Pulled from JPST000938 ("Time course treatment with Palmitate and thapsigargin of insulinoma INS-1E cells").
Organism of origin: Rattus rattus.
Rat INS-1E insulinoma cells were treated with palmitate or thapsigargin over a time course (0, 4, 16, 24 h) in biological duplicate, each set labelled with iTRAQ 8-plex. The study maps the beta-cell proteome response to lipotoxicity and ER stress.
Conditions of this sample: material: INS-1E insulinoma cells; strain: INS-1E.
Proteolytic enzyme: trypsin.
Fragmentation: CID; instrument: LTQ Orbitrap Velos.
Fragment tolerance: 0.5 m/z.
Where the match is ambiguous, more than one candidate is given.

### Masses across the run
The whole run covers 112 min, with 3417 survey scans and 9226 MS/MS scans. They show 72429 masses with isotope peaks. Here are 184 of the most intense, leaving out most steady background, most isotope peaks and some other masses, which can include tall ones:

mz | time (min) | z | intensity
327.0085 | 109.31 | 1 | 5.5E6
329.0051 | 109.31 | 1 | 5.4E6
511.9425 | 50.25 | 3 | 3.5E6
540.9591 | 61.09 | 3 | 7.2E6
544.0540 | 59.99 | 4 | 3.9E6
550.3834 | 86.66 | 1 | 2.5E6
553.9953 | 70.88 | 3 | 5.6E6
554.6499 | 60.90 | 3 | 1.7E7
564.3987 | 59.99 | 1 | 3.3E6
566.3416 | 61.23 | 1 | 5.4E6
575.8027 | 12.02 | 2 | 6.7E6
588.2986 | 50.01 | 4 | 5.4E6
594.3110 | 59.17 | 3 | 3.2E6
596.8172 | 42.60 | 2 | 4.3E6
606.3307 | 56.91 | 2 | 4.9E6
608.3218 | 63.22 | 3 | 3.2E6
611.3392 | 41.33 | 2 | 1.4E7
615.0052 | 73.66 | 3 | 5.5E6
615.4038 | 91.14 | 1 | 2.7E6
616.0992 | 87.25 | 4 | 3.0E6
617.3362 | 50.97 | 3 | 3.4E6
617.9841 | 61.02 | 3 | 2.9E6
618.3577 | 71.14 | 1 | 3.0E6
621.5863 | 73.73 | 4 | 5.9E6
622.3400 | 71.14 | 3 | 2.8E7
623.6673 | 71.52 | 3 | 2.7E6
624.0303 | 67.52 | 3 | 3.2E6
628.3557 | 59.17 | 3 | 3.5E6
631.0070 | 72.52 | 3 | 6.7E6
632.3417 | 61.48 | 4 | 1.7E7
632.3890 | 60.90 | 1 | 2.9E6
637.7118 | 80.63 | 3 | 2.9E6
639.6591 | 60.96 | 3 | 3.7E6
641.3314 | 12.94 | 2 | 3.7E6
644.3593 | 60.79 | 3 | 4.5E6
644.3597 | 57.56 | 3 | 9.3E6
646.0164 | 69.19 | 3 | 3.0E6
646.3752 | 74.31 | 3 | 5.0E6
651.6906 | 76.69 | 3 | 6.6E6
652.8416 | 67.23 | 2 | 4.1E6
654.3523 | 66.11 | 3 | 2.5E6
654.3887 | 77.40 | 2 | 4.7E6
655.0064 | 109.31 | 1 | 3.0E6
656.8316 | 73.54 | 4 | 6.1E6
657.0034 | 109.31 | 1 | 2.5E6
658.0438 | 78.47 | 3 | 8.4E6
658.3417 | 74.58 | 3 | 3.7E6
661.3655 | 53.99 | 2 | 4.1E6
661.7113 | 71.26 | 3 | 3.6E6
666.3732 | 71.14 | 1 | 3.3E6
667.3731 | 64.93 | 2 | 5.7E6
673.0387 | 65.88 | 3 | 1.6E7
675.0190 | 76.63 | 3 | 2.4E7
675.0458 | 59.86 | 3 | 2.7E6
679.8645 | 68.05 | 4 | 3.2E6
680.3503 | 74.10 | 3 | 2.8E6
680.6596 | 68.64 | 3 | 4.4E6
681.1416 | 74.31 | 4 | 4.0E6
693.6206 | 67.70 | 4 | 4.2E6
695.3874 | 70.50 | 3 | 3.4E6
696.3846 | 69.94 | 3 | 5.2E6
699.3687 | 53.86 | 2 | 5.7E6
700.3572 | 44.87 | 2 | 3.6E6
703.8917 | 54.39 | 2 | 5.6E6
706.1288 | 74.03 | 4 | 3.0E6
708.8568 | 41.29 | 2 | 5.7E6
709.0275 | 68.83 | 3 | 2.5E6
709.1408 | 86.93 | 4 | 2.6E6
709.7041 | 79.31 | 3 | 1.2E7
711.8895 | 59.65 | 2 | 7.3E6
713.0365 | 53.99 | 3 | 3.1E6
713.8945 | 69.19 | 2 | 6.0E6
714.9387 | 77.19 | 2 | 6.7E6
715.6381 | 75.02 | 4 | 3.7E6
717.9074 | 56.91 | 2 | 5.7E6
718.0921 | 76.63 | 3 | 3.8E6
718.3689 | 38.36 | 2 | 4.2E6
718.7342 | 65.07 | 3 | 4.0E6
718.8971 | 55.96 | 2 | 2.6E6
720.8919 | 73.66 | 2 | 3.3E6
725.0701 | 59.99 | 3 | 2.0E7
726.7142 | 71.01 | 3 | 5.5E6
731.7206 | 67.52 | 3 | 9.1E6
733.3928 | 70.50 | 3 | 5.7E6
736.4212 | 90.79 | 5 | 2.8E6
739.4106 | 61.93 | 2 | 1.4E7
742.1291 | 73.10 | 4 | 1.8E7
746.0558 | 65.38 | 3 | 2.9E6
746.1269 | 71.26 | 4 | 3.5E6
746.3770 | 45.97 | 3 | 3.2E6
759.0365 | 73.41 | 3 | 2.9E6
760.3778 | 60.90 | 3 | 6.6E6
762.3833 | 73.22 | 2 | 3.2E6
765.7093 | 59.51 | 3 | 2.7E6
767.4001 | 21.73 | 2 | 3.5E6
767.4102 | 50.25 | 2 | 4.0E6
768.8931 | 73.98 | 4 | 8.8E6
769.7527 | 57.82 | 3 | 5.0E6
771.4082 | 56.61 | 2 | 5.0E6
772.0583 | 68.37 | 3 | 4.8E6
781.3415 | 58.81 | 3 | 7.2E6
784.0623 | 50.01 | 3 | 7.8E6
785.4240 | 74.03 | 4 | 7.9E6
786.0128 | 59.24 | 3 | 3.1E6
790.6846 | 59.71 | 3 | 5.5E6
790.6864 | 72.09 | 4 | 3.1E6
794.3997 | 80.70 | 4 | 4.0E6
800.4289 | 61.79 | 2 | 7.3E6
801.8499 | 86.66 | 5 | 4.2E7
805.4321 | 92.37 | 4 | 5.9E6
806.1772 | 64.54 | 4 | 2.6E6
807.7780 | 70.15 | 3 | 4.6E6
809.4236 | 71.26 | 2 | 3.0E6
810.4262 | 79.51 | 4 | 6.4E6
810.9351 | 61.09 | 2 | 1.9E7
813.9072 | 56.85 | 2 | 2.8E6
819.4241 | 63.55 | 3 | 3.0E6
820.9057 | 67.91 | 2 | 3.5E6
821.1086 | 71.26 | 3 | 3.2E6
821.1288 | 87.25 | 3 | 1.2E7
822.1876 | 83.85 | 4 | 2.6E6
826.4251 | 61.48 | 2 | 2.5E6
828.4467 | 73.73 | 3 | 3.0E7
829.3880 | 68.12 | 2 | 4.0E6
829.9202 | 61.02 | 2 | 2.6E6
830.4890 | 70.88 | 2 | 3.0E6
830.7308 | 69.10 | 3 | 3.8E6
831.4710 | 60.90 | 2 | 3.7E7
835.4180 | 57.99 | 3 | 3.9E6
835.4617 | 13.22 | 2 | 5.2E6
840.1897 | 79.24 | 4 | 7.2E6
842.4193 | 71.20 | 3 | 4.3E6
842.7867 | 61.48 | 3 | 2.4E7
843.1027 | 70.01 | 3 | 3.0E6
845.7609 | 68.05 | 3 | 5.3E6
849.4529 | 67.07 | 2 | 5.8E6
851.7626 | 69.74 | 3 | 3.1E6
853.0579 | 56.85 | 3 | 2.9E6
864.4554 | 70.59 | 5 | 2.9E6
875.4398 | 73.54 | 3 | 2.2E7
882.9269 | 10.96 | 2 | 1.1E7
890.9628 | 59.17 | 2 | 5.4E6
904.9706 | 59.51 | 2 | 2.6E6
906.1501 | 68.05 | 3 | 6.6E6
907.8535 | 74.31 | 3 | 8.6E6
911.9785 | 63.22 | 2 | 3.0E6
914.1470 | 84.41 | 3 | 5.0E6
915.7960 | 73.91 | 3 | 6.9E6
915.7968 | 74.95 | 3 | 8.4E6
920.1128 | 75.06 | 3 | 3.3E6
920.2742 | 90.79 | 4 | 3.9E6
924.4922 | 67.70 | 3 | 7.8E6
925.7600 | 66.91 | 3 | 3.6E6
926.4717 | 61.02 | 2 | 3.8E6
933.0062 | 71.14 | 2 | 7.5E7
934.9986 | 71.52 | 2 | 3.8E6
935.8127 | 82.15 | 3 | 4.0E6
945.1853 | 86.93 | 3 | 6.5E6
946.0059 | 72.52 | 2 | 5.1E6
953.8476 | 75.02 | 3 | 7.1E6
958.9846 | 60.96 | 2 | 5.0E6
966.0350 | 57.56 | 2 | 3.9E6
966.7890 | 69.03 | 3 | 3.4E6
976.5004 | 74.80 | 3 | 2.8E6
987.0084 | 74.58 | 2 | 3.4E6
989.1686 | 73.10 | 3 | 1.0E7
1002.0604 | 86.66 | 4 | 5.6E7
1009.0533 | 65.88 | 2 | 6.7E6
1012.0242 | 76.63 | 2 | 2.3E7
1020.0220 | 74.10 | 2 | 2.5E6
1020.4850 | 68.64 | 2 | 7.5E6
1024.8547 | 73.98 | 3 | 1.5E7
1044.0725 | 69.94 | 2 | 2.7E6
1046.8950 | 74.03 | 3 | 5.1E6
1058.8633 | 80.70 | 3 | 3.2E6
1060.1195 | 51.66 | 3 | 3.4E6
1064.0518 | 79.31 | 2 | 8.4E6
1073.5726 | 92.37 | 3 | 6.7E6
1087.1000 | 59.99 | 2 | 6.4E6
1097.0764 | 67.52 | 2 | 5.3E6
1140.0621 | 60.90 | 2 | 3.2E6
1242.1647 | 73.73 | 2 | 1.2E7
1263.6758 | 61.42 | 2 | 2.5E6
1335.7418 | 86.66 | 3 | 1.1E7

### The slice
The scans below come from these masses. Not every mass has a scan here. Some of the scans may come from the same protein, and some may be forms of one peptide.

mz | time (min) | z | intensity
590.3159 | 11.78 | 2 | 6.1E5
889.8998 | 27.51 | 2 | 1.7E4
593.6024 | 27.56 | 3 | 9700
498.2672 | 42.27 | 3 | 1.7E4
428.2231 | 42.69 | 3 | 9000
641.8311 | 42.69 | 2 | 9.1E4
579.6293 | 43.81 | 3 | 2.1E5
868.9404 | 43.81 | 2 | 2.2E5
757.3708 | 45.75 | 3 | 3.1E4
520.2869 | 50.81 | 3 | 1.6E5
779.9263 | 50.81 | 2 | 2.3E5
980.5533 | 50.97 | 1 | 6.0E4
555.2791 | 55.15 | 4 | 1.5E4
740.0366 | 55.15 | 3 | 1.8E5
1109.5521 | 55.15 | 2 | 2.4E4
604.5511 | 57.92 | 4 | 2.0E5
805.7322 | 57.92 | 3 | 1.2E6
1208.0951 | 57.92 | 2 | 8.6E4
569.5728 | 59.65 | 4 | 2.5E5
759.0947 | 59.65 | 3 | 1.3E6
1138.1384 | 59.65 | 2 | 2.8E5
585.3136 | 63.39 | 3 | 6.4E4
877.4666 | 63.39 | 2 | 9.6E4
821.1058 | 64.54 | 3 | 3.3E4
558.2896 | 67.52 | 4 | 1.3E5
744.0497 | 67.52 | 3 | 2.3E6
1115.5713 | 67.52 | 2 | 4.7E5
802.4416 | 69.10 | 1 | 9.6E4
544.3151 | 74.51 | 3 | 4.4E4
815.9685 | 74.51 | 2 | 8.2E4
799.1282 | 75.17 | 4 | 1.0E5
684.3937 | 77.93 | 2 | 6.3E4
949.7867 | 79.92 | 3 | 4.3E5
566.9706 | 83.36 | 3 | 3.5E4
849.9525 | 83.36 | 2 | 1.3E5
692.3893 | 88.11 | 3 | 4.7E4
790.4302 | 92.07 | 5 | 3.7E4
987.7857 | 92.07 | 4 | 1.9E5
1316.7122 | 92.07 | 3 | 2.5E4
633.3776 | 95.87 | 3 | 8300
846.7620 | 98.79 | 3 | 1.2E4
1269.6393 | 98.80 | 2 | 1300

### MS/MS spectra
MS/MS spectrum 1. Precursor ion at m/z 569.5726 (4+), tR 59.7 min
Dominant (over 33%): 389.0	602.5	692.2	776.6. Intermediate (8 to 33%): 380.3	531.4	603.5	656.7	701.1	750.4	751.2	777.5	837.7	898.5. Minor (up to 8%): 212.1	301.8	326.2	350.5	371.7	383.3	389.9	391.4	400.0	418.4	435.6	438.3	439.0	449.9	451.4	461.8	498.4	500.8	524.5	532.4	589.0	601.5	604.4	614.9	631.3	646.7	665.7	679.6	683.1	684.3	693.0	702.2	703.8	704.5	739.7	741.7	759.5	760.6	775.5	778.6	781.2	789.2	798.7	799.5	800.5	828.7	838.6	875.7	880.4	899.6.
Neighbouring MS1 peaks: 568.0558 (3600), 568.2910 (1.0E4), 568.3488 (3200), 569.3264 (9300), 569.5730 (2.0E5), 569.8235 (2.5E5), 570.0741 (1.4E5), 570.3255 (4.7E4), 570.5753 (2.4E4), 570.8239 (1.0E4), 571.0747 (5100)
Sequence: [iTRAQ8plex]-LIAPVADDETAVPNNK[iTRAQ8plex] (0.99)
Fragment matches: 451.4: y1, 679.6: y3, 776.6: y4, 389.0: y4++, 438.3: y5++, 837.7: y13++, 418.4: b1, 531.4: b2, 602.5: b3, 798.7: b5, 614.9: b9++, 701.1: b11++, 750.4: b12++, 759.5: y4-NH3, 656.7: b10-H2O++, 692.2: b11-H2O++, 532.4: b2 13C, 603.5: b3 13C, 760.6: y4-NH3 13C, 777.5: y4 13C

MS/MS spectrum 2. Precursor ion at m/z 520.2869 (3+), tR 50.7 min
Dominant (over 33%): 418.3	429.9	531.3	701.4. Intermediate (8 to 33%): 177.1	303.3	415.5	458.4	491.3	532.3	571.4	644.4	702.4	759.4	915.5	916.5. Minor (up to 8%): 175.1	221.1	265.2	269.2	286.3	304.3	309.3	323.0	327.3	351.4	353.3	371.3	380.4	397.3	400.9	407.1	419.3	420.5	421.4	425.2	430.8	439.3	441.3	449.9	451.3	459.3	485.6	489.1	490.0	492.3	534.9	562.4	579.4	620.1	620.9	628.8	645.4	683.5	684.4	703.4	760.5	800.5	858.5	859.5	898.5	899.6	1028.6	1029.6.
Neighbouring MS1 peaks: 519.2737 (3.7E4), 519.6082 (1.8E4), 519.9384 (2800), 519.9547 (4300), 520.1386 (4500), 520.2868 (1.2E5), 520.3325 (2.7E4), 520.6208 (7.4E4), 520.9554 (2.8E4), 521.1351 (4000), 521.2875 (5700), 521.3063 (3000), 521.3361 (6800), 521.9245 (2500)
Sequence: [iTRAQ8plex]-DAPGNVGLLDQR (0.99)
Fragment matches: 175.1: y1, 303.3: y2, 418.3: y3, 531.3: y4, 644.4: y5, 701.4: y6, 351.4: y6++, 800.5: y7, 400.9: y7++, 534.9: y10++, 491.3: b2, 759.4: b5, 858.5: b6, 429.9: b6++, 915.5: b7, 1028.6: b8, 571.4: b9++, 683.5: y6-H2O, 898.5: b7-NH3, 620.1: b10-H2O++, 419.3: y3 13C, 492.3: b2 13C, 532.3: y4 13C, 702.4: y6 13C, 760.5: b5 13C, 859.5: b6 13C, 899.6: b7-NH3 13C, 916.5: b7 13C, 1029.6: b8 13C

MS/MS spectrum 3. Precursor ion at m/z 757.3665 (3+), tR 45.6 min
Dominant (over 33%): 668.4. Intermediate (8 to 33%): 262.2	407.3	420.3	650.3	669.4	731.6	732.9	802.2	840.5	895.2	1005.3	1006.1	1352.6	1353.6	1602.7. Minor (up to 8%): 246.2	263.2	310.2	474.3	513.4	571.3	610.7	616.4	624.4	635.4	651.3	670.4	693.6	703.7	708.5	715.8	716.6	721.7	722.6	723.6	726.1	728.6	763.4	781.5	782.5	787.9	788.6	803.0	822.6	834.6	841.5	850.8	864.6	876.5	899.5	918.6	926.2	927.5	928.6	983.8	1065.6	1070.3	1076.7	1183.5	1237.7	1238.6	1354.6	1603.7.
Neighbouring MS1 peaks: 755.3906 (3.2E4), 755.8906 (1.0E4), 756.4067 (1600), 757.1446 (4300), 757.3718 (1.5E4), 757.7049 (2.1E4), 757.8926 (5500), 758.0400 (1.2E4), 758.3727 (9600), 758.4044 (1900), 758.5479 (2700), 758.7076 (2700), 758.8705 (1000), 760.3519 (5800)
Sequence: [iTRAQ8plex]-DFGSEPQTADHLPPPDSR (0.99)
Fragment matches: 262.2: y2, 474.3: y4, 571.3: y5, 668.4: y6, 781.5: y7, 918.6: y8, 715.8: y13++, 420.3: b1, 624.4: b3, 840.5: b5, 1065.6: b7, 1237.7: b9, 1352.6: b10, 1602.7: b12, 802.2: b12++, 1005.3: b16++, 650.3: y6-H2O, 763.4: y7-H2O, 669.4: y6 13C, 782.5: y7 13C, 1238.6: b9 13C, 1353.6: b10 13C, 1603.7: b12 13C

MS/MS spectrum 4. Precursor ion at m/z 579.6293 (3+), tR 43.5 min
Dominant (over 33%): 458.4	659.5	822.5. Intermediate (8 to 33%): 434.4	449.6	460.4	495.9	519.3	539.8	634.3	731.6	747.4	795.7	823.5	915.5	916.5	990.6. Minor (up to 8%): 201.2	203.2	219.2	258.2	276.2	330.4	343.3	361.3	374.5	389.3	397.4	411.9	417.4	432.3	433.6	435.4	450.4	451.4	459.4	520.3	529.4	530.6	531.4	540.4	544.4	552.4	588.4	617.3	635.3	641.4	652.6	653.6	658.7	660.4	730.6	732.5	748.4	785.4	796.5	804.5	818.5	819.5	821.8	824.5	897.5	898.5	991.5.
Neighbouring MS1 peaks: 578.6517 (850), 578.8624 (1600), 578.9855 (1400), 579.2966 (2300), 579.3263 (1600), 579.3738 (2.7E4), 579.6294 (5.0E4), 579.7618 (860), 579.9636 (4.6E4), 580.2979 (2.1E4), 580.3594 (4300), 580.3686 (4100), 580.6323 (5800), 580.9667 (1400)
Sequence: [iTRAQ8plex]-EPGAYPALDSRQE (0.99)
Fragment matches: 276.2: y2, 432.3: y3, 519.3: y4, 634.3: y5, 747.4: y6, 374.5: y6++, 818.5: y7, 915.5: y8, 458.4: y8++, 539.8: y9++, 652.6: y12++, 434.4: b1, 531.4: b2, 588.4: b3, 659.5: b4, 822.5: b5, 460.4: b6++, 990.6: b7, 495.9: b7++, 552.4: b8++, 731.6: b11++, 795.7: b12++, 617.3: y5-NH3, 898.5: y8-NH3, 435.4: b1 13C, 520.3: y4 13C, 635.3: y5 13C, 660.4: b4 13C, 748.4: y6 13C, 819.5: y7 13C, 823.5: b5 13C, 916.5: y8 13C, 991.5: b7 13C

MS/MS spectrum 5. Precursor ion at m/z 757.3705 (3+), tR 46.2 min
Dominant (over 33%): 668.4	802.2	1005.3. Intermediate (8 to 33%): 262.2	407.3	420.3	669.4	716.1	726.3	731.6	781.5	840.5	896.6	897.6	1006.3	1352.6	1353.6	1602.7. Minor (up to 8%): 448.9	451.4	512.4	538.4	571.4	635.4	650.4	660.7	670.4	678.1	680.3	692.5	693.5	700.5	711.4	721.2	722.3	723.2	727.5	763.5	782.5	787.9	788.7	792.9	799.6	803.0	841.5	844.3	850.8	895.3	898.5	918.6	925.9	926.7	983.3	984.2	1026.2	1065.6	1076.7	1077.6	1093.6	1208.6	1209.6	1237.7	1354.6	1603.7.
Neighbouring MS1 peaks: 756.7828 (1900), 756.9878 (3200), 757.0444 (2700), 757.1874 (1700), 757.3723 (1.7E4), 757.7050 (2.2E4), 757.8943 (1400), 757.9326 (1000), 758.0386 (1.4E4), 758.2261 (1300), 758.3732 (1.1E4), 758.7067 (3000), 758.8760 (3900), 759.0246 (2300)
Same precursor as scan 3. Shared peaks include that scan's b12++, b16++, y2, y5, y6, y7, y8 and y13++.
Sequence: [iTRAQ8plex]-DFGSEPQTADHLPPPDSR (0.99)
Fragment matches: 262.2: y2, 571.4: y5, 668.4: y6, 781.5: y7, 918.6: y8, 716.1: y13++, 420.3: b1, 711.4: b4, 840.5: b5, 1065.6: b7, 1237.7: b9, 1352.6: b10, 1602.7: b12, 802.2: b12++, 1005.3: b16++, 650.4: y6-H2O, 763.5: y7-H2O, 693.5: b4-H2O, 669.4: y6 13C, 782.5: y7 13C, 1353.6: b10 13C, 1603.7: b12 13C

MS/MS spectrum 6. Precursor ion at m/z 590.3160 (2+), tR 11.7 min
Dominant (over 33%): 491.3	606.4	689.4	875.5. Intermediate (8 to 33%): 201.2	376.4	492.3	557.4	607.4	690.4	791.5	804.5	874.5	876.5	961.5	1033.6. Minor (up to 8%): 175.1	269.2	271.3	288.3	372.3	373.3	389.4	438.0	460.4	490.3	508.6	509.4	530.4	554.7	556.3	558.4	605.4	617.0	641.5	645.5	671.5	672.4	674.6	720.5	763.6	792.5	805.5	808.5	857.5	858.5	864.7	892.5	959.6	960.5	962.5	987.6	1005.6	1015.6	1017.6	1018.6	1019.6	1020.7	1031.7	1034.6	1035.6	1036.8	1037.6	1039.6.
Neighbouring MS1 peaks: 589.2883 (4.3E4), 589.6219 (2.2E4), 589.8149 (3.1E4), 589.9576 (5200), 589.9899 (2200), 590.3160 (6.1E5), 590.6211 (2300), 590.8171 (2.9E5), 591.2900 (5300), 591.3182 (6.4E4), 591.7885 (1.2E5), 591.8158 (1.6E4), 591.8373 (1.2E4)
Sequence: [iTRAQ8plex]-ADDNATIR (0.99)
Fragment matches: 175.1: y1, 288.3: y2, 389.4: y3, 460.4: y4, 689.4: y6, 804.5: y7, 376.4: b1, 491.3: b2, 606.4: b3, 720.5: b4, 791.5: b5, 892.5: b6, 1005.6: b7, 271.3: y2-NH3, 372.3: y3-NH3, 556.3: y5-H2O, 557.4: y5-NH3, 671.5: y6-H2O, 874.5: b6-H2O, 875.5: b6-NH3, 987.6: b7-H2O, 492.3: b2 13C, 558.4: y5-NH3 13C, 607.4: b3 13C, 690.4: y6 13C, 792.5: b5 13C, 805.5: y7 13C, 876.5: b6-NH3 13C

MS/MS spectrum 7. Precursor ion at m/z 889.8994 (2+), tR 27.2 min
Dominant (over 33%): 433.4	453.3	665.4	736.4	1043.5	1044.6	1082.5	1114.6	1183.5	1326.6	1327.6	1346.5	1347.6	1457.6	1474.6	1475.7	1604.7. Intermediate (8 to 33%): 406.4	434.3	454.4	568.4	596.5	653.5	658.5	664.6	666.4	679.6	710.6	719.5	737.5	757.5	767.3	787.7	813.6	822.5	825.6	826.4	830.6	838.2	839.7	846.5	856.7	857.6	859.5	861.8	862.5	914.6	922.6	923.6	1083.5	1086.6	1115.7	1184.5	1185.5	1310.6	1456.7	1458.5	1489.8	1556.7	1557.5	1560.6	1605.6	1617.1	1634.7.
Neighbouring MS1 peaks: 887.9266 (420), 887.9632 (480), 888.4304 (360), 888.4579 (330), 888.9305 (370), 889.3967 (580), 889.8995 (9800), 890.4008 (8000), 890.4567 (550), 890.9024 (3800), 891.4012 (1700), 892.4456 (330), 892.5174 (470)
Sequence: [iTRAQ8plex]-QYTC[Carbamidomethyl]GEAPDYDR (0.99)
Fragment matches: 453.3: y3, 665.4: y5, 736.4: y6, 1082.5: y9, 1183.5: y10, 1346.5: y11, 433.4: b1, 596.5: b2, 857.6: b4, 914.6: b5, 1043.5: b6, 1114.6: b7, 1326.6: b9, 1489.8: b10, 1604.7: b11, 679.6: b3-H2O, 1086.6: a7, 568.4: a2 or y4, 434.3: b1 13C, 454.4: y3 13C, 666.4: y5 13C, 737.5: y6 13C, 1044.6: b6 13C, 1083.5: y9 13C, 1115.7: b7 13C, 1184.5: y10 13C, 1327.6: b9 13C, 1347.6: y11 13C, 1605.6: b11 13C

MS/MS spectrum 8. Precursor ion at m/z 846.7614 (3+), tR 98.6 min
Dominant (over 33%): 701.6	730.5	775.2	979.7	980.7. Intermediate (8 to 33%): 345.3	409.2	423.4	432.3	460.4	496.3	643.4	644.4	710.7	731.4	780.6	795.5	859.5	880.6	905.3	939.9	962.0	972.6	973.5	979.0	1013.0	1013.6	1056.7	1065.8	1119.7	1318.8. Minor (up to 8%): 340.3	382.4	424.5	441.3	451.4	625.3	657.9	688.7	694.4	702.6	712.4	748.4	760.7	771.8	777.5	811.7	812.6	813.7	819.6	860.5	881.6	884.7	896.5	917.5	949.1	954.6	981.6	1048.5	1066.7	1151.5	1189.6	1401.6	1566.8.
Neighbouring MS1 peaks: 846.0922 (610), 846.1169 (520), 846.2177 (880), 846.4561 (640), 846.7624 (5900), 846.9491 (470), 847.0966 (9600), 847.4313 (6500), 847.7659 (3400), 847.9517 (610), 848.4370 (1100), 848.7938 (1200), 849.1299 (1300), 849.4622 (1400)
Sequence: [iTRAQ8plex]-FLEGEVPLETFLESFSSM[Oxidation]R (0.99)
Fragment matches: 409.2: y3, 496.3: y4, 643.4: y5, 730.5: y6, 859.5: y7, 972.6: y8, 1119.7: y9, 780.6: y13++, 694.4: b3, 880.6: b5, 979.7: b6, 1318.8: b9, 710.7: b10++, 1566.8: b11, 905.3: b13++, 1065.8: b16++, 625.3: y5-H2O, 712.4: y6-H2O, 954.6: y8-H2O, 701.6: b10-H2O++, 775.2: b11-H2O++, 1056.7: b16-H2O++, 644.4: y5 13C, 731.4: y6 13C, 860.5: y7 13C, 881.6: b5 13C, 973.5: y8 13C, 980.7: b6 13C

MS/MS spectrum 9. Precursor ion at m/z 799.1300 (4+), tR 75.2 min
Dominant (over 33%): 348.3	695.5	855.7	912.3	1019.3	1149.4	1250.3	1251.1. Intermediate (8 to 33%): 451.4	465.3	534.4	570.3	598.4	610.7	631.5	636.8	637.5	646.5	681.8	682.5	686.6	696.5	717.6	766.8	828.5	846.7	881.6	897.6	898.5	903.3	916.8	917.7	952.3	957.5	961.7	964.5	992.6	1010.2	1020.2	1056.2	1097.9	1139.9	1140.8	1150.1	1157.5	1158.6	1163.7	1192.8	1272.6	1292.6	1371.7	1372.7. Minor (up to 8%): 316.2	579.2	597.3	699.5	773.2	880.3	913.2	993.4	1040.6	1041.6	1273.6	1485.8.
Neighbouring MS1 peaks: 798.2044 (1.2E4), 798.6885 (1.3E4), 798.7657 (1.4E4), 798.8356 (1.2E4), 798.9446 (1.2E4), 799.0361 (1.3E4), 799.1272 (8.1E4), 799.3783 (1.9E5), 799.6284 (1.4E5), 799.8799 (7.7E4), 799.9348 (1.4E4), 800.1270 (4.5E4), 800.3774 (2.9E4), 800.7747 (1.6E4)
Sequence: [iTRAQ8plex]-C[Carbamidomethyl]SFEETVDVLM[Oxidation]EAAAHGESDPM[Oxidation]K[iTRAQ8plex] (0.99)
Fragment matches: 451.4: y1, 598.4: y2, 695.5: y3, 348.3: y3++, 897.6: y5, 646.5: y9++, 717.6: y11++, 855.7: y13++, 912.3: y14++, 961.7: y15++, 1019.3: y16++, 465.3: b1, 699.5: b3, 828.5: b4, 957.5: b5, 1157.5: b7, 1272.6: b8, 1371.7: b9, 916.8: b13++, 952.3: b14++, 1056.2: b16++, 1149.4: b18++, 1192.8: b19++, 1250.3: b20++, 773.2: y12-H2O++, 1010.2: y16-H2O++, 534.4: b2-H2O, 1040.6: b6-H2O, 696.5: y3 13C, 898.5: y5 13C, 1158.6: b7 13C, 1372.7: b9 13C

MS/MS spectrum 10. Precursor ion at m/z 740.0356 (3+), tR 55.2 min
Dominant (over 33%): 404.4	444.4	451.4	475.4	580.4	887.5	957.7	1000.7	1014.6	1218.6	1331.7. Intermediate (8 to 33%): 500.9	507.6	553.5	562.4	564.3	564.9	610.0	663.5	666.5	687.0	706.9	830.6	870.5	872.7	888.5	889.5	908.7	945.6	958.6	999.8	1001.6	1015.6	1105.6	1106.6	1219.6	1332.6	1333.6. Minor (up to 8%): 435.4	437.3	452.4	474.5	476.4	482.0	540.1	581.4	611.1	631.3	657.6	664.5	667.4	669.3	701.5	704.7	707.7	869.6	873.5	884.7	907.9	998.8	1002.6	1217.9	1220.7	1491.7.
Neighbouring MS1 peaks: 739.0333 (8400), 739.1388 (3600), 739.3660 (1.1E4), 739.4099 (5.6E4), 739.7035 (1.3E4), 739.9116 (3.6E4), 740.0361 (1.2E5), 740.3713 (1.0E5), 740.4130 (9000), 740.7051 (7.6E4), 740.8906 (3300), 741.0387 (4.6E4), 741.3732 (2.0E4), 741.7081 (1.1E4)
Sequence: [iTRAQ8plex]-VAPEEDC[Carbamidomethyl]IIC[Carbamidomethyl]M[Oxidation]EK[iTRAQ8plex] (0.99)
Fragment matches: 451.4: y1, 580.4: y2, 887.5: y4, 444.4: y4++, 1000.7: y5, 500.9: y5++, 872.7: y11++, 907.9: y12++, 404.4: b1, 475.4: b2, 701.5: b4, 830.6: b5, 945.6: b6, 1105.6: b7, 553.5: b7++, 1218.6: b8, 610.0: b8++, 1331.7: b9, 666.5: b9++, 1491.7: b10, 884.7: b12++, 562.4: y2-H2O, 869.6: y4-H2O, 870.5: y4-NH3, 657.6: b9-H2O++, 452.4: y1 13C, 476.4: b2 13C, 581.4: y2 13C, 888.5: y4 13C, 1001.6: y5 13C, 1106.6: b7 13C, 1219.6: b8 13C, 1332.6: b9 13C

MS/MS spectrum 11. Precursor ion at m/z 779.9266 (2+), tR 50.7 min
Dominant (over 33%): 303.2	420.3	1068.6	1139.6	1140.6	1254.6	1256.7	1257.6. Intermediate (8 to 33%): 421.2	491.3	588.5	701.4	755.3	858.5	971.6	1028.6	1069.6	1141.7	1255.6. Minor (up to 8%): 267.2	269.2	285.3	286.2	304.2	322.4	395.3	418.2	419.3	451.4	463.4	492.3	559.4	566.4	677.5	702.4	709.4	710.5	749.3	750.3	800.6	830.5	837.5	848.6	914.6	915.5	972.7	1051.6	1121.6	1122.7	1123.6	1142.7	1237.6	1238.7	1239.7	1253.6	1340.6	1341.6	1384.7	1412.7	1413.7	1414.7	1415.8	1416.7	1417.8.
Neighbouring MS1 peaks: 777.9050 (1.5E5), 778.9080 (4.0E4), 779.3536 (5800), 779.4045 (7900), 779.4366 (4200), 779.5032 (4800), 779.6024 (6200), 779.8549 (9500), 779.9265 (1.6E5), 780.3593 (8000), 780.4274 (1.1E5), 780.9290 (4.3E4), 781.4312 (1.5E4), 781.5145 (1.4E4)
Same neutral mass as scan 2, in a different charge state and at about the same time. Shared peaks include that scan's b2, b6, b7, b8, y2, y3, y6 and y7.
Sequence: [iTRAQ8plex]-DAPGNVGLLDQR (0.99)
Fragment matches: 303.2: y2, 418.2: y3, 701.4: y6, 800.6: y7, 914.6: y8, 971.6: y9, 1068.6: y10, 1139.6: y11, 420.3: b1, 491.3: b2, 588.5: b3, 858.5: b6, 915.5: b7, 1028.6: b8, 1256.7: b10, 1384.7: b11, 285.3: y2-H2O, 286.2: y2-NH3, 1051.6: y10-NH3, 1121.6: y11-H2O, 1238.7: b10-H2O, 463.4: a2, 830.5: a6, 421.2: b1 13C, 492.3: b2 13C, 702.4: y6 13C, 972.7: y9 13C, 1069.6: y10 13C, 1140.6: y11 13C, 1257.6: b10 13C

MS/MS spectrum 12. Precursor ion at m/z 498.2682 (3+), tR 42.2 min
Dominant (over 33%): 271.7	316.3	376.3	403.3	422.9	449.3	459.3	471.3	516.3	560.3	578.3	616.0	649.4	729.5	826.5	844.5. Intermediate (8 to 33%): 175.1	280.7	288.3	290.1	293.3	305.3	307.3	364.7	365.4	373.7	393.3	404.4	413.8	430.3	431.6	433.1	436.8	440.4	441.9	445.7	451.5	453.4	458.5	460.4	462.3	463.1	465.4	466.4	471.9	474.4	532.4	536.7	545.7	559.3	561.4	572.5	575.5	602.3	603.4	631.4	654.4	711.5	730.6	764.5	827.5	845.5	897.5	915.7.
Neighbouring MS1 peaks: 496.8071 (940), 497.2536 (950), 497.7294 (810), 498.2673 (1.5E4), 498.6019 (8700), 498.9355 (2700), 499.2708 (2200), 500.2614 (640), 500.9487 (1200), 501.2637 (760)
Sequence: [iTRAQ8plex]-ATTADGS[Dehydrated]SILDR (0.85) / anything else (0.15)
Fragment matches: 175.1: y1, 290.1: y2, 403.3: y3, 516.3: y4, 603.4: y5, 729.5: y7, 365.4: y7++, 844.5: y8, 422.9: y8++, 458.5: y9++, 559.3: y11++, 376.3: b1, 578.3: b3, 649.4: b4, 764.5: b5, 602.3: b10++, 459.3: b2-H2O, 560.3: b3-H2O, 631.4: b4-H2O, 449.3: a2, 404.4: y3 13C, 460.4: b2-H2O 13C, 561.4: b3-H2O 13C, 730.6: y7 13C, 845.5: y8 13C

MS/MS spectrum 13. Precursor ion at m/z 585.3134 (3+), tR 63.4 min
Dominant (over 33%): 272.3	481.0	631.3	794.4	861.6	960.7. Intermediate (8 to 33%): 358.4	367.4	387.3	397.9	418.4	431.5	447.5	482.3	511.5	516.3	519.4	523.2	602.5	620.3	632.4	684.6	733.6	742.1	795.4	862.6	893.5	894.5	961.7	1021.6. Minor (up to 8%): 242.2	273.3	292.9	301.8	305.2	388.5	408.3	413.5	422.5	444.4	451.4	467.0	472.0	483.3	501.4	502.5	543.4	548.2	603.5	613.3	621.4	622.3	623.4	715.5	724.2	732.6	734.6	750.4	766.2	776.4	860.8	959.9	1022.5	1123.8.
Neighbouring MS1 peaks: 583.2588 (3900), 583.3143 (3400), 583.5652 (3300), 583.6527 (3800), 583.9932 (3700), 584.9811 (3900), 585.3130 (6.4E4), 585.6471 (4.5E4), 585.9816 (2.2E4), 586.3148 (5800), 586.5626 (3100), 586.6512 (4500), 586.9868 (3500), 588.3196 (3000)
Sequence: [iTRAQ8plex]-LTTLQVYDEDPR (0.99)
Fragment matches: 272.3: y2, 387.3: y3, 516.3: y4, 631.3: y5, 794.4: y6, 397.9: y6++, 893.5: y7, 447.5: y7++, 1021.6: y8, 511.5: y8++, 418.4: b1, 519.4: b2, 733.6: b4, 367.4: b4++, 861.6: b5, 431.5: b5++, 960.7: b6, 481.0: b6++, 1123.8: b7, 684.6: b9++, 742.1: b10++, 613.3: y5-H2O, 776.4: y6-H2O, 501.4: b2-H2O, 602.5: b3-H2O, 715.5: b4-H2O, 472.0: b6-H2O++, 620.3: b8++ or b3, 388.5: y3 13C, 603.5: b3-H2O 13C, 632.4: y5 13C, 734.6: b4 13C, 795.4: y6 13C, 862.6: b5 13C, 894.5: y7 13C, 961.7: b6 13C, 1022.5: y8 13C

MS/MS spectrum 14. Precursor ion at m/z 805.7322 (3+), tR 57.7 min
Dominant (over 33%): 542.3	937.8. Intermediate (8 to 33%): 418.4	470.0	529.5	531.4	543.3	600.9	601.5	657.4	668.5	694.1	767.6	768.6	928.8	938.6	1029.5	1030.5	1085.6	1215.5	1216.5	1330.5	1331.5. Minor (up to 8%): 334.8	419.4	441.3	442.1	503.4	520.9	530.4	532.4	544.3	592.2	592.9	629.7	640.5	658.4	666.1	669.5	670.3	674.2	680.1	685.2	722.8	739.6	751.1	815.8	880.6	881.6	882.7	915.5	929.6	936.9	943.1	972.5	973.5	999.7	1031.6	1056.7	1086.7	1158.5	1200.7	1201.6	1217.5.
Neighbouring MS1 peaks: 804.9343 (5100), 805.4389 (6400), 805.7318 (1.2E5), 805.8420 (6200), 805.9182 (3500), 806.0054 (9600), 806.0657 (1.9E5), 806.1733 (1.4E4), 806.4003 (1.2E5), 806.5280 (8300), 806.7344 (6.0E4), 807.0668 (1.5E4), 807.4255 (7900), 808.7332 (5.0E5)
Sequence: [iTRAQ8plex]-ILHVNGFN[Deamidated]GEGGEEDPQAAR (0.98)
Fragment matches: 542.3: y5, 657.4: y6, 915.5: y8, 972.5: y9, 1029.5: y10, 1158.5: y11, 1215.5: y12, 1330.5: y13, 943.1: y18++, 418.4: b1, 531.4: b2, 668.5: b3, 334.8: b3++, 767.6: b4, 881.6: b5, 441.3: b5++, 470.0: b6++, 1200.7: b8, 600.9: b8++, 694.1: b10++, 751.1: b12++, 937.8: b15++, 503.4: a2, 640.5: a3, 928.8: b15-H2O++ or b15-NH3++, 1085.6: b7 or b18++, 419.4: b1 13C, 532.4: b2 13C, 543.3: y5 13C, 658.4: y6 13C, 669.5: b3 13C, 768.6: b4 13C, 882.7: b5 13C, 973.5: y9 13C, 1030.5: y10 13C, 1201.6: b8 13C, 1216.5: y12 13C, 1331.5: y13 13C

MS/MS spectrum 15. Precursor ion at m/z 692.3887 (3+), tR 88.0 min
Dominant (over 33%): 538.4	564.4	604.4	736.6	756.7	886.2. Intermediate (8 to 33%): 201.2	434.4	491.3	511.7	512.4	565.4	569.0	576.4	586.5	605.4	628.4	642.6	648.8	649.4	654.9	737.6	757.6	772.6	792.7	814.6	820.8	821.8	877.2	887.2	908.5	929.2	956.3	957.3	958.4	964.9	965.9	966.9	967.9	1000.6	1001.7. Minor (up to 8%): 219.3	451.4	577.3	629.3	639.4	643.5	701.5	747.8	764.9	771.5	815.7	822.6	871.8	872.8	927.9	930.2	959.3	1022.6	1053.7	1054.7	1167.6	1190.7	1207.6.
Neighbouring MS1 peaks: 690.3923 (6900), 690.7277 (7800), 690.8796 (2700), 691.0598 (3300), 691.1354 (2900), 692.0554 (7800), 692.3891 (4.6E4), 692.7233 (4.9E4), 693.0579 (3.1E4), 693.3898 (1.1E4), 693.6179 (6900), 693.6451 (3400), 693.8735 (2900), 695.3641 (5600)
Sequence: [iTRAQ8plex]-GLVIPPTPGAPAPPAMAVD (0.60) / [iTRAQ8plex]-ESRGRGSNEPHIK[iTRAQ8plex] (0.05) / anything else (0.35)
Fragment matches (first sequence): 771.5: y8, 569.0: b9++, 1207.6: b10, 604.4: b10++, 736.6: b13++, 886.2: b16++

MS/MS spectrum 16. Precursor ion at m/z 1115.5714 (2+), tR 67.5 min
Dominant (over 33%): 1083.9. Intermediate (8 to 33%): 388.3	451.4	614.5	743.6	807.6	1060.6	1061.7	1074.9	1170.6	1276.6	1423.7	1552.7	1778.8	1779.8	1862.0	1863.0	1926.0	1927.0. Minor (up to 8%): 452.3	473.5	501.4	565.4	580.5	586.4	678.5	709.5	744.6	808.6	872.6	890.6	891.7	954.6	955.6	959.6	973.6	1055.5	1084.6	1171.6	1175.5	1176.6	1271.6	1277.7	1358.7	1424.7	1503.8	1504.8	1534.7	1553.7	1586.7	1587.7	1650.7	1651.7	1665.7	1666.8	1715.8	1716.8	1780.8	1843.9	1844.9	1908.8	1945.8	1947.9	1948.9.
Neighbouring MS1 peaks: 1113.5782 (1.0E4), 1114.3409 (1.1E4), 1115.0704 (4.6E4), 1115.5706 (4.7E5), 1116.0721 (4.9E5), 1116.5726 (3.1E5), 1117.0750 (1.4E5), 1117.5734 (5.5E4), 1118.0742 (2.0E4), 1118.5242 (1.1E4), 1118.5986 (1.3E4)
Sequence: [iTRAQ8plex]-M[Oxidation]LLEFTDTSYEEK[iTRAQ8plex] (0.99)
Fragment matches: 451.4: y1, 580.5: y2, 709.5: y3, 872.6: y4, 959.6: y5, 1060.6: y6, 1175.5: y7, 1276.6: y8, 1423.7: y9, 1552.7: y10, 1665.7: y11, 1778.8: y12, 565.4: b2, 678.5: b3, 807.6: b4, 954.6: b5, 1055.5: b6, 1170.6: b7, 1271.6: b8, 1358.7: b9, 1650.7: b11, 1779.8: b12, 1534.7: y10-H2O, 1503.8: b10-H2O, 808.6: b4 13C, 955.6: b5 13C, 1061.7: y6 13C, 1171.6: b7 13C, 1176.6: y7 13C, 1277.7: y8 13C, 1424.7: y9 13C, 1553.7: y10 13C, 1651.7: b11 13C, 1666.8: y11 13C, 1780.8: b12 13C

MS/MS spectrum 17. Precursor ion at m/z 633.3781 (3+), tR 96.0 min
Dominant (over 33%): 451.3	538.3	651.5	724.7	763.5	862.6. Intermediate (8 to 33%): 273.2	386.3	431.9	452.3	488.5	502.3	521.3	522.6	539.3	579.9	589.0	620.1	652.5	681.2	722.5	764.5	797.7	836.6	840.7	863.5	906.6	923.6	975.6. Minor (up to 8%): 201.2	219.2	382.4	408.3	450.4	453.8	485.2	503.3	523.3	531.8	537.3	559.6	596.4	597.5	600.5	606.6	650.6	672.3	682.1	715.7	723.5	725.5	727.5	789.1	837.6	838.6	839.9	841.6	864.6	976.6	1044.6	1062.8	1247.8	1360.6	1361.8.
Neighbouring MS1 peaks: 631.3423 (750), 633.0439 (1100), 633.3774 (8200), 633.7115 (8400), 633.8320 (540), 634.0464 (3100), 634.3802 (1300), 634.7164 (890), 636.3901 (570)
Sequence: [iTRAQ8plex]-CIIEVLSNALSK[iTRAQ8plex] (0.99)
Fragment matches: 451.3: y1, 538.3: y2, 651.5: y3, 722.5: y4, 836.6: y5, 923.6: y6, 408.3: b1, 521.3: b2, 763.5: b4, 862.6: b5, 431.9: b5++, 975.6: b6, 488.5: b6++, 1062.8: b7, 531.8: b7++, 589.0: b8++, 681.2: b10++, 724.7: b11++, 906.6: y6-NH3, 1044.6: b7-H2O, 579.9: b8-H2O++, 606.6: a3, 452.3: y1 13C, 539.3: y2 13C, 652.5: y3 13C, 723.5: y4 13C, 764.5: b4 13C, 837.6: y5 13C, 863.5: b5 13C, 976.6: b6 13C

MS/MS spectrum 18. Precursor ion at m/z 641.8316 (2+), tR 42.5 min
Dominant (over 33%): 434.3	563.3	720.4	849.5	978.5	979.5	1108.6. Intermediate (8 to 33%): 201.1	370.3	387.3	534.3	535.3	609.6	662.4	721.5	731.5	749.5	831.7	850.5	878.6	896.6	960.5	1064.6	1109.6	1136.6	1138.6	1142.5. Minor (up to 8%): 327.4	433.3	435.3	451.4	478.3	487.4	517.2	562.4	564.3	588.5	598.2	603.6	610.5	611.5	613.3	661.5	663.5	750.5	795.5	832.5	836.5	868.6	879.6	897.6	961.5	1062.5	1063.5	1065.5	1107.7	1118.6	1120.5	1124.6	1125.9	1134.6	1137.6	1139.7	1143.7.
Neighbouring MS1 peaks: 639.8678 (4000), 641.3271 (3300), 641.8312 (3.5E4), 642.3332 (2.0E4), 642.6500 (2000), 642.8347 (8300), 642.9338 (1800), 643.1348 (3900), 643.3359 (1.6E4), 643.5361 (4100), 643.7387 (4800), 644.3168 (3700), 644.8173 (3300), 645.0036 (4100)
Sequence: [iTRAQ8plex]-EEVSFPDR (0.99)
Fragment matches: 387.3: y3, 534.3: y4, 720.4: y6, 849.5: y7, 434.3: b1, 563.3: b2, 662.4: b3, 749.5: b4, 896.6: b5, 1108.6: b7, 370.3: y3-NH3, 517.2: y4-NH3, 731.5: b4-H2O, 878.6: b5-H2O, 535.3: a2, 868.6: a5, 435.3: b1 13C, 564.3: b2 13C, 663.5: b3 13C, 721.5: y6 13C, 750.5: b4 13C, 850.5: y7 13C, 879.6: b5-H2O 13C, 897.6: b5 13C, 1109.6: b7 13C

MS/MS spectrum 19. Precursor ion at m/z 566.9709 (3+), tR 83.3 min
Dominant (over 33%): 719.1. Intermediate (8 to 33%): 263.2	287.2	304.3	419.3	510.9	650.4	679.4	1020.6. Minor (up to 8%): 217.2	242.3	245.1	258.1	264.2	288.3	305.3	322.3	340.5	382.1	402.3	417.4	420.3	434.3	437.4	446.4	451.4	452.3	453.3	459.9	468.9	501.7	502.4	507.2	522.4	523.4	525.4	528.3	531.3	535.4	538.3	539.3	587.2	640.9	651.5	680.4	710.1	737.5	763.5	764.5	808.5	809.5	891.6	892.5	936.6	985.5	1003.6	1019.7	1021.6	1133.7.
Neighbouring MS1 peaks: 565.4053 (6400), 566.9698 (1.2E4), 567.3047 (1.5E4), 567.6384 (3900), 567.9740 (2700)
Sequence: [iTRAQ8plex]-ETDLQELFRPF (0.99)
Fragment matches: 263.2: y2, 419.3: y3, 679.4: y5, 808.5: y6, 468.9: y7++, 434.3: b1, 650.4: b3, 763.5: b4, 891.6: b5, 446.4: b5++, 1020.6: b6, 510.9: b6++, 1133.7: b7, 640.9: b8++, 719.1: b9++, 245.1: y2-H2O, 459.9: y7-H2O++, 420.3: y3 13C, 651.5: b3 13C, 680.4: y5 13C, 764.5: b4 13C, 809.5: y6 13C, 892.5: b5 13C, 1021.6: b6 13C

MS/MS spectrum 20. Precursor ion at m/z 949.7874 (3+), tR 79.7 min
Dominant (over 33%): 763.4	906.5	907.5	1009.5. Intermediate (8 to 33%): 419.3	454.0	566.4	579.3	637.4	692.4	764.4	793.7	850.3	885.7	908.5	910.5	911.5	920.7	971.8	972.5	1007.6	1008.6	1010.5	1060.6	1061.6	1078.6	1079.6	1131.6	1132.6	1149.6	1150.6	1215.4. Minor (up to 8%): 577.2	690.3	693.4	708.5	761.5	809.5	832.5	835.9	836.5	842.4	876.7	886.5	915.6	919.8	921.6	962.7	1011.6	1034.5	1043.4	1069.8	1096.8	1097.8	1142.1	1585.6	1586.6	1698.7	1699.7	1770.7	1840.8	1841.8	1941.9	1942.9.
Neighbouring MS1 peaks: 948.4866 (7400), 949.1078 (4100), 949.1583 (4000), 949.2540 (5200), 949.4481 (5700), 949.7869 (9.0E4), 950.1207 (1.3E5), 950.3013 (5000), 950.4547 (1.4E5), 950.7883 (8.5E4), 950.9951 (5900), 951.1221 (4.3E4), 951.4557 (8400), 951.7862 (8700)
Sequence: [iTRAQ8plex]-QLRQSHRQM[Oxidation]HM[Oxidation]ATAGAC[Carbamidomethyl]GEADR (0.50) / anything else (0.50)
Fragment matches: 906.5: y9, 454.0: y9++, 1007.6: y10, 1078.6: y11, 1009.5: y18++, 885.7: b11++, 971.8: b13++, 690.3: y6-NH3, 761.5: y7-NH3, 1060.6: y11-H2O, 876.7: b11-H2O++, 962.7: b13-H2O++, 907.5: y9 13C, 1008.6: y10 13C, 1061.6: y11-H2O 13C, 1079.6: y11 13C

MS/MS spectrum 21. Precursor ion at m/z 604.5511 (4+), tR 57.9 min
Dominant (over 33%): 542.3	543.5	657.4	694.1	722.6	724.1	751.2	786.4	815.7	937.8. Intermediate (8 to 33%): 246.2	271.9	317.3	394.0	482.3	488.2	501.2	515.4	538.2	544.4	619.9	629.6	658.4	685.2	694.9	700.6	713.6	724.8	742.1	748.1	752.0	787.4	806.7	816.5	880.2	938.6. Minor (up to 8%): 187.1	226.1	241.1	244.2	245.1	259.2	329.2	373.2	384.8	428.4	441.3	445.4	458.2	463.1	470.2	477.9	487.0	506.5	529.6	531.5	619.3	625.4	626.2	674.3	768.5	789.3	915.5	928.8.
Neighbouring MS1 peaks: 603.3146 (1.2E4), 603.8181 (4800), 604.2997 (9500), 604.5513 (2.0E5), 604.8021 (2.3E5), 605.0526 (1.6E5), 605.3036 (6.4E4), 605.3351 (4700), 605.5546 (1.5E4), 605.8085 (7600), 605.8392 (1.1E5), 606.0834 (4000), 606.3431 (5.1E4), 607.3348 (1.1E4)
The same neutral mass as scan 14, at another charge and at about the same time. The peaks in common include that scan's b2, b5++, b10++, b12++, b15++, y5, y6 and y8.
Sequence: [iTRAQ8plex]-ILHVNGFN[Deamidated]GEGGEEDPQAAR (0.75) / [iTRAQ8plex]-ILHVN[Deamidated]GFNGEGGEEDPQAAR (0.15)
Fragment matches (first sequence): 246.2: y2, 317.3: y3, 445.4: y4, 542.3: y5, 271.9: y5++, 657.4: y6, 329.2: y6++, 786.4: y7, 394.0: y7++, 915.5: y8, 487.0: y9++, 515.4: y10++, 531.5: b2, 441.3: b5++, 629.6: b9++, 694.1: b10++, 722.6: b11++, 751.2: b12++, 815.7: b13++, 880.2: b14++, 937.8: b15++, 428.4: y4-NH3, 685.2: b10-H2O++, 713.6: b11-H2O++, 742.1: b12-H2O++, 806.7: b13-H2O++, 658.4: y6 13C, 787.4: y7 13C

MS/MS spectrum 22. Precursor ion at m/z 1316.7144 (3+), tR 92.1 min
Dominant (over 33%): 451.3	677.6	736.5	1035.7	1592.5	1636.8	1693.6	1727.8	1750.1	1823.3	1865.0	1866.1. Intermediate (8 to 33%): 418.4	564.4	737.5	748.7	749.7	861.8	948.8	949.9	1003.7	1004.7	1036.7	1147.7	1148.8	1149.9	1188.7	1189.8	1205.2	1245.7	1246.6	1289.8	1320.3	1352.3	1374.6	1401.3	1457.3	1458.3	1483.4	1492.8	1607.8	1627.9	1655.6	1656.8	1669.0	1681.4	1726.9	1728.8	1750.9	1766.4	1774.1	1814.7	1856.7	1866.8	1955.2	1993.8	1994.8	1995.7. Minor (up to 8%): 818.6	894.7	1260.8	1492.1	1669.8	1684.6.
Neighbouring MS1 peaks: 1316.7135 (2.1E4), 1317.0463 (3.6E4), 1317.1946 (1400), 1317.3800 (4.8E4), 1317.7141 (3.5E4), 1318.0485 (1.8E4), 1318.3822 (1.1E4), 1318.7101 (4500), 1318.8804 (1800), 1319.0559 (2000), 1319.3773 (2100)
Sequence: [iTRAQ8plex]-LGGGM[Oxidation]PGLGQGPPTDAPAVDTAEQVYISSLALLK[iTRAQ8plex] (0.90)
Fragment matches: 451.3: y1, 564.4: y2, 677.6: y3, 748.7: y4, 861.8: y5, 948.8: y6, 1035.7: y7, 1148.8: y8, 1955.2: y15, 1352.3: y23++, 418.4: b1, 736.5: b5, 1003.7: b8, 1188.7: b10, 1245.7: b11, 1726.9: b16, 1993.8: b19, 1457.3: b27++, 1636.8: b31++, 1260.8: b24-H2O++, 737.5: b5 13C, 949.9: y6 13C, 1036.7: y7 13C, 1149.9: y8 13C, 1189.8: b10 13C, 1246.6: b11 13C, 1994.8: b19 13C

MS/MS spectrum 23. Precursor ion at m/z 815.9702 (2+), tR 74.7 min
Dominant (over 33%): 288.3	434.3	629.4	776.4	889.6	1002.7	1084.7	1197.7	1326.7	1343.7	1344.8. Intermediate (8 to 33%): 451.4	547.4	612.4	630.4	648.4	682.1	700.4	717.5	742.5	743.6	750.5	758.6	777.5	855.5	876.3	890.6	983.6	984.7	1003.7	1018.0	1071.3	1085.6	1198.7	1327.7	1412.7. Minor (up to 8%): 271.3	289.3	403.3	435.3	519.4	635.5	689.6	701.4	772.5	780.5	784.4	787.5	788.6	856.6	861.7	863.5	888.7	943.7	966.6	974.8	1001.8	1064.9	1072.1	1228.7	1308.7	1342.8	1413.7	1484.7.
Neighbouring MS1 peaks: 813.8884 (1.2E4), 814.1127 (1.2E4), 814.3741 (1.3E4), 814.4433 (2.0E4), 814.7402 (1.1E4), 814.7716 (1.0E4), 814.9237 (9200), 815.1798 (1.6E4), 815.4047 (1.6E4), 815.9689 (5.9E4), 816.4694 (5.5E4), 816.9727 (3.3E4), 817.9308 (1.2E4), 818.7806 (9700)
Sequence: [iTRAQ8plex]-EITQLLPEDLR (0.99)
Fragment matches: 288.3: y2, 403.3: y3, 629.4: y5, 742.5: y6, 855.5: y7, 983.6: y8, 1084.7: y9, 1197.7: y10, 434.3: b1, 547.4: b2, 648.4: b3, 776.4: b4, 889.6: b5, 1002.7: b6, 1228.7: b8, 1343.7: b9, 271.3: y2-NH3, 612.4: y5-NH3, 966.6: y8-NH3, 758.6: b4-H2O, 1326.7: b9-NH3, 519.4: a2, 861.7: a5, 435.3: b1 13C, 743.6: y6 13C, 777.5: b4 13C, 856.6: y7 13C, 890.6: b5 13C, 1003.7: b6 13C, 1085.6: y9 13C, 1198.7: y10 13C, 1327.7: b9-NH3 13C, 1344.8: b9 13C

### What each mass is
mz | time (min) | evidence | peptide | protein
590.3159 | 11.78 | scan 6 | [iTRAQ8plex]-ADDNATIR | Eif3g
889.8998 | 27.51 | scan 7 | [iTRAQ8plex]-QYTC[Carbamidomethyl]GEAPDYDR | Gstm5
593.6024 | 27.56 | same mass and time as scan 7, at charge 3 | [iTRAQ8plex]-QYTC[Carbamidomethyl]GEAPDYDR | Gstm5
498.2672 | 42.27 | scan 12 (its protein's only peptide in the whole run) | [iTRAQ8plex]-ATTADGS[Dehydrated]SILDR | Cops4 (rests on one peptide)
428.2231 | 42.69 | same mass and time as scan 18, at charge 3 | [iTRAQ8plex]-EEVSFPDR | Chgb
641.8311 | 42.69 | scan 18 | [iTRAQ8plex]-EEVSFPDR | Chgb
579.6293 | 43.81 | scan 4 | [iTRAQ8plex]-EPGAYPALDSRQE | Chgb
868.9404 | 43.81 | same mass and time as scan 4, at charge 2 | [iTRAQ8plex]-EPGAYPALDSRQE | Chgb
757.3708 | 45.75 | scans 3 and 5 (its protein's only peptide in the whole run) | [iTRAQ8plex]-DFGSEPQTADHLPPPDSR | Ylpm1 (rests on one peptide)
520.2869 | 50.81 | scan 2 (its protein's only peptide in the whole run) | [iTRAQ8plex]-DAPGNVGLLDQR | Ache (rests on one peptide)
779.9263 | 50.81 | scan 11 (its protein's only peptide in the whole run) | [iTRAQ8plex]-DAPGNVGLLDQR | Ache (rests on one peptide)
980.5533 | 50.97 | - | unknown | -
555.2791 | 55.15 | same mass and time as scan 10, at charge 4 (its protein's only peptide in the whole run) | [iTRAQ8plex]-VAPEEDC[Carbamidomethyl]IIC[Carbamidomethyl]M[Oxidation]EK[iTRAQ8plex] | Dtx2 (rests on one peptide)
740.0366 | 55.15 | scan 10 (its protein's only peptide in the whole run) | [iTRAQ8plex]-VAPEEDC[Carbamidomethyl]IIC[Carbamidomethyl]M[Oxidation]EK[iTRAQ8plex] | Dtx2 (rests on one peptide)
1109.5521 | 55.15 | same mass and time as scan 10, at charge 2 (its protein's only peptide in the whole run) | [iTRAQ8plex]-VAPEEDC[Carbamidomethyl]IIC[Carbamidomethyl]M[Oxidation]EK[iTRAQ8plex] | Dtx2 (rests on one peptide)
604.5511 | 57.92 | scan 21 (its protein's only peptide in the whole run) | [iTRAQ8plex]-ILHVNGFN[Deamidated]GEGGEEDPQAAR (site uncertain) | Gnas (rests on one peptide)
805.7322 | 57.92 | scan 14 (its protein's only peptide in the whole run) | [iTRAQ8plex]-ILHVNGFN[Deamidated]GEGGEEDPQAAR | Gnas (rests on one peptide)
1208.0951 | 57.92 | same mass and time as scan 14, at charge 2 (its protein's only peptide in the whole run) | [iTRAQ8plex]-ILHVNGFN[Deamidated]GEGGEEDPQAAR | Gnas (rests on one peptide)
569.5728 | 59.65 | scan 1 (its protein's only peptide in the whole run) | [iTRAQ8plex]-LIAPVADDETAVPNNK[iTRAQ8plex] | Ldhb (rests on one peptide)
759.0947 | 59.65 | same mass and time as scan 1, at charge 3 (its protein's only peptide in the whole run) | [iTRAQ8plex]-LIAPVADDETAVPNNK[iTRAQ8plex] | Ldhb (rests on one peptide)
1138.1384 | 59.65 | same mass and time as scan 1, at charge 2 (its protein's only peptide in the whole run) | [iTRAQ8plex]-LIAPVADDETAVPNNK[iTRAQ8plex] | Ldhb (rests on one peptide)
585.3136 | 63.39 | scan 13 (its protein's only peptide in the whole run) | [iTRAQ8plex]-LTTLQVYDEDPR | Ankzf1 (rests on one peptide)
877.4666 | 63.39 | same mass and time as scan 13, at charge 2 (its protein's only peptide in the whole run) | [iTRAQ8plex]-LTTLQVYDEDPR | Ankzf1 (rests on one peptide)
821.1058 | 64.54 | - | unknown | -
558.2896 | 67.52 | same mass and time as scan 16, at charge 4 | [iTRAQ8plex]-M[Oxidation]LLEFTDTSYEEK[iTRAQ8plex] | Gstm5
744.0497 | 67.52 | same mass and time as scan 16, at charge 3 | [iTRAQ8plex]-M[Oxidation]LLEFTDTSYEEK[iTRAQ8plex] | Gstm5
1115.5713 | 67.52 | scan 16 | [iTRAQ8plex]-M[Oxidation]LLEFTDTSYEEK[iTRAQ8plex] | Gstm5
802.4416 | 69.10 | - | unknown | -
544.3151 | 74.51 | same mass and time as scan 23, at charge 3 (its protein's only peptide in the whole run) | [iTRAQ8plex]-EITQLLPEDLR | Hddc2 (rests on one peptide)
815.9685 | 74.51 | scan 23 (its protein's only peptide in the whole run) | [iTRAQ8plex]-EITQLLPEDLR | Hddc2 (rests on one peptide)
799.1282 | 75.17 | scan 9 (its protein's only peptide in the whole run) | [iTRAQ8plex]-C[Carbamidomethyl]SFEETVDVLM[Oxidation]EAAAHGESDPM[Oxidation]K[iTRAQ8plex] | Polr2a (rests on one peptide)
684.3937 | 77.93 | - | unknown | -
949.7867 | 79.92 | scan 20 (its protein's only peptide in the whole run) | [iTRAQ8plex]-QLRQSHRQM[Oxidation]HM[Oxidation]ATAGAC[Carbamidomethyl]GEADR (only a guess) | Scel, if the peptide is right (rests on one peptide)
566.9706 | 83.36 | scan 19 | [iTRAQ8plex]-ETDLQELFRPF | Eif3g
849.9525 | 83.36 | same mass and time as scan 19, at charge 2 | [iTRAQ8plex]-ETDLQELFRPF | Eif3g
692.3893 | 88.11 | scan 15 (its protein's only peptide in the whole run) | [iTRAQ8plex]-GLVIPPTPGAPAPPAMAVD (uncertain) | Rnf126, if the peptide is right (rests on one peptide)
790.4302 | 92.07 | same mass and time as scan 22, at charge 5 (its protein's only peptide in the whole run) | [iTRAQ8plex]-LGGGM[Oxidation]PGLGQGPPTDAPAVDTAEQVYISSLALLK[iTRAQ8plex] | Psmd14 (rests on one peptide)
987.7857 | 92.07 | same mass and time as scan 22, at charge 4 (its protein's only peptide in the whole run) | [iTRAQ8plex]-LGGGM[Oxidation]PGLGQGPPTDAPAVDTAEQVYISSLALLK[iTRAQ8plex] | Psmd14 (rests on one peptide)
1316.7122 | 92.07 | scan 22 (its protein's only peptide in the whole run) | [iTRAQ8plex]-LGGGM[Oxidation]PGLGQGPPTDAPAVDTAEQVYISSLALLK[iTRAQ8plex] | Psmd14 (rests on one peptide)
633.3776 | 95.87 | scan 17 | [iTRAQ8plex]-CIIEVLSNALSK[iTRAQ8plex] | Chgb
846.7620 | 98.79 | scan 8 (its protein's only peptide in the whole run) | [iTRAQ8plex]-FLEGEVPLETFLESFSSM[Oxidation]R | Vps37c (rests on one peptide)
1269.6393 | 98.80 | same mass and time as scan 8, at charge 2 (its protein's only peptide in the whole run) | [iTRAQ8plex]-FLEGEVPLETFLESFSSM[Oxidation]R | Vps37c (rests on one peptide)

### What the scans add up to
- Scans 4, 17 and 18: 3 peptides of Secretogranin-1 (Chgb, O35314, Rattus norvegicus). These scans cover residues 36-47, 420-432 and 492-499 of its 675 residues.
- Scans 6 and 19: 2 peptides of Eukaryotic translation initiation factor 3 subunit G (Eif3g, Q5RK09, Rattus norvegicus). These scans cover residues 235-242 and 252-262 of its 320 residues.
- Scans 7 and 16: 2 peptides of Glutathione S-transferase Mu 5 (Gstm5, Q9Z1B2, Rattus norvegicus). These scans cover residues 23-47 of its 225 residues.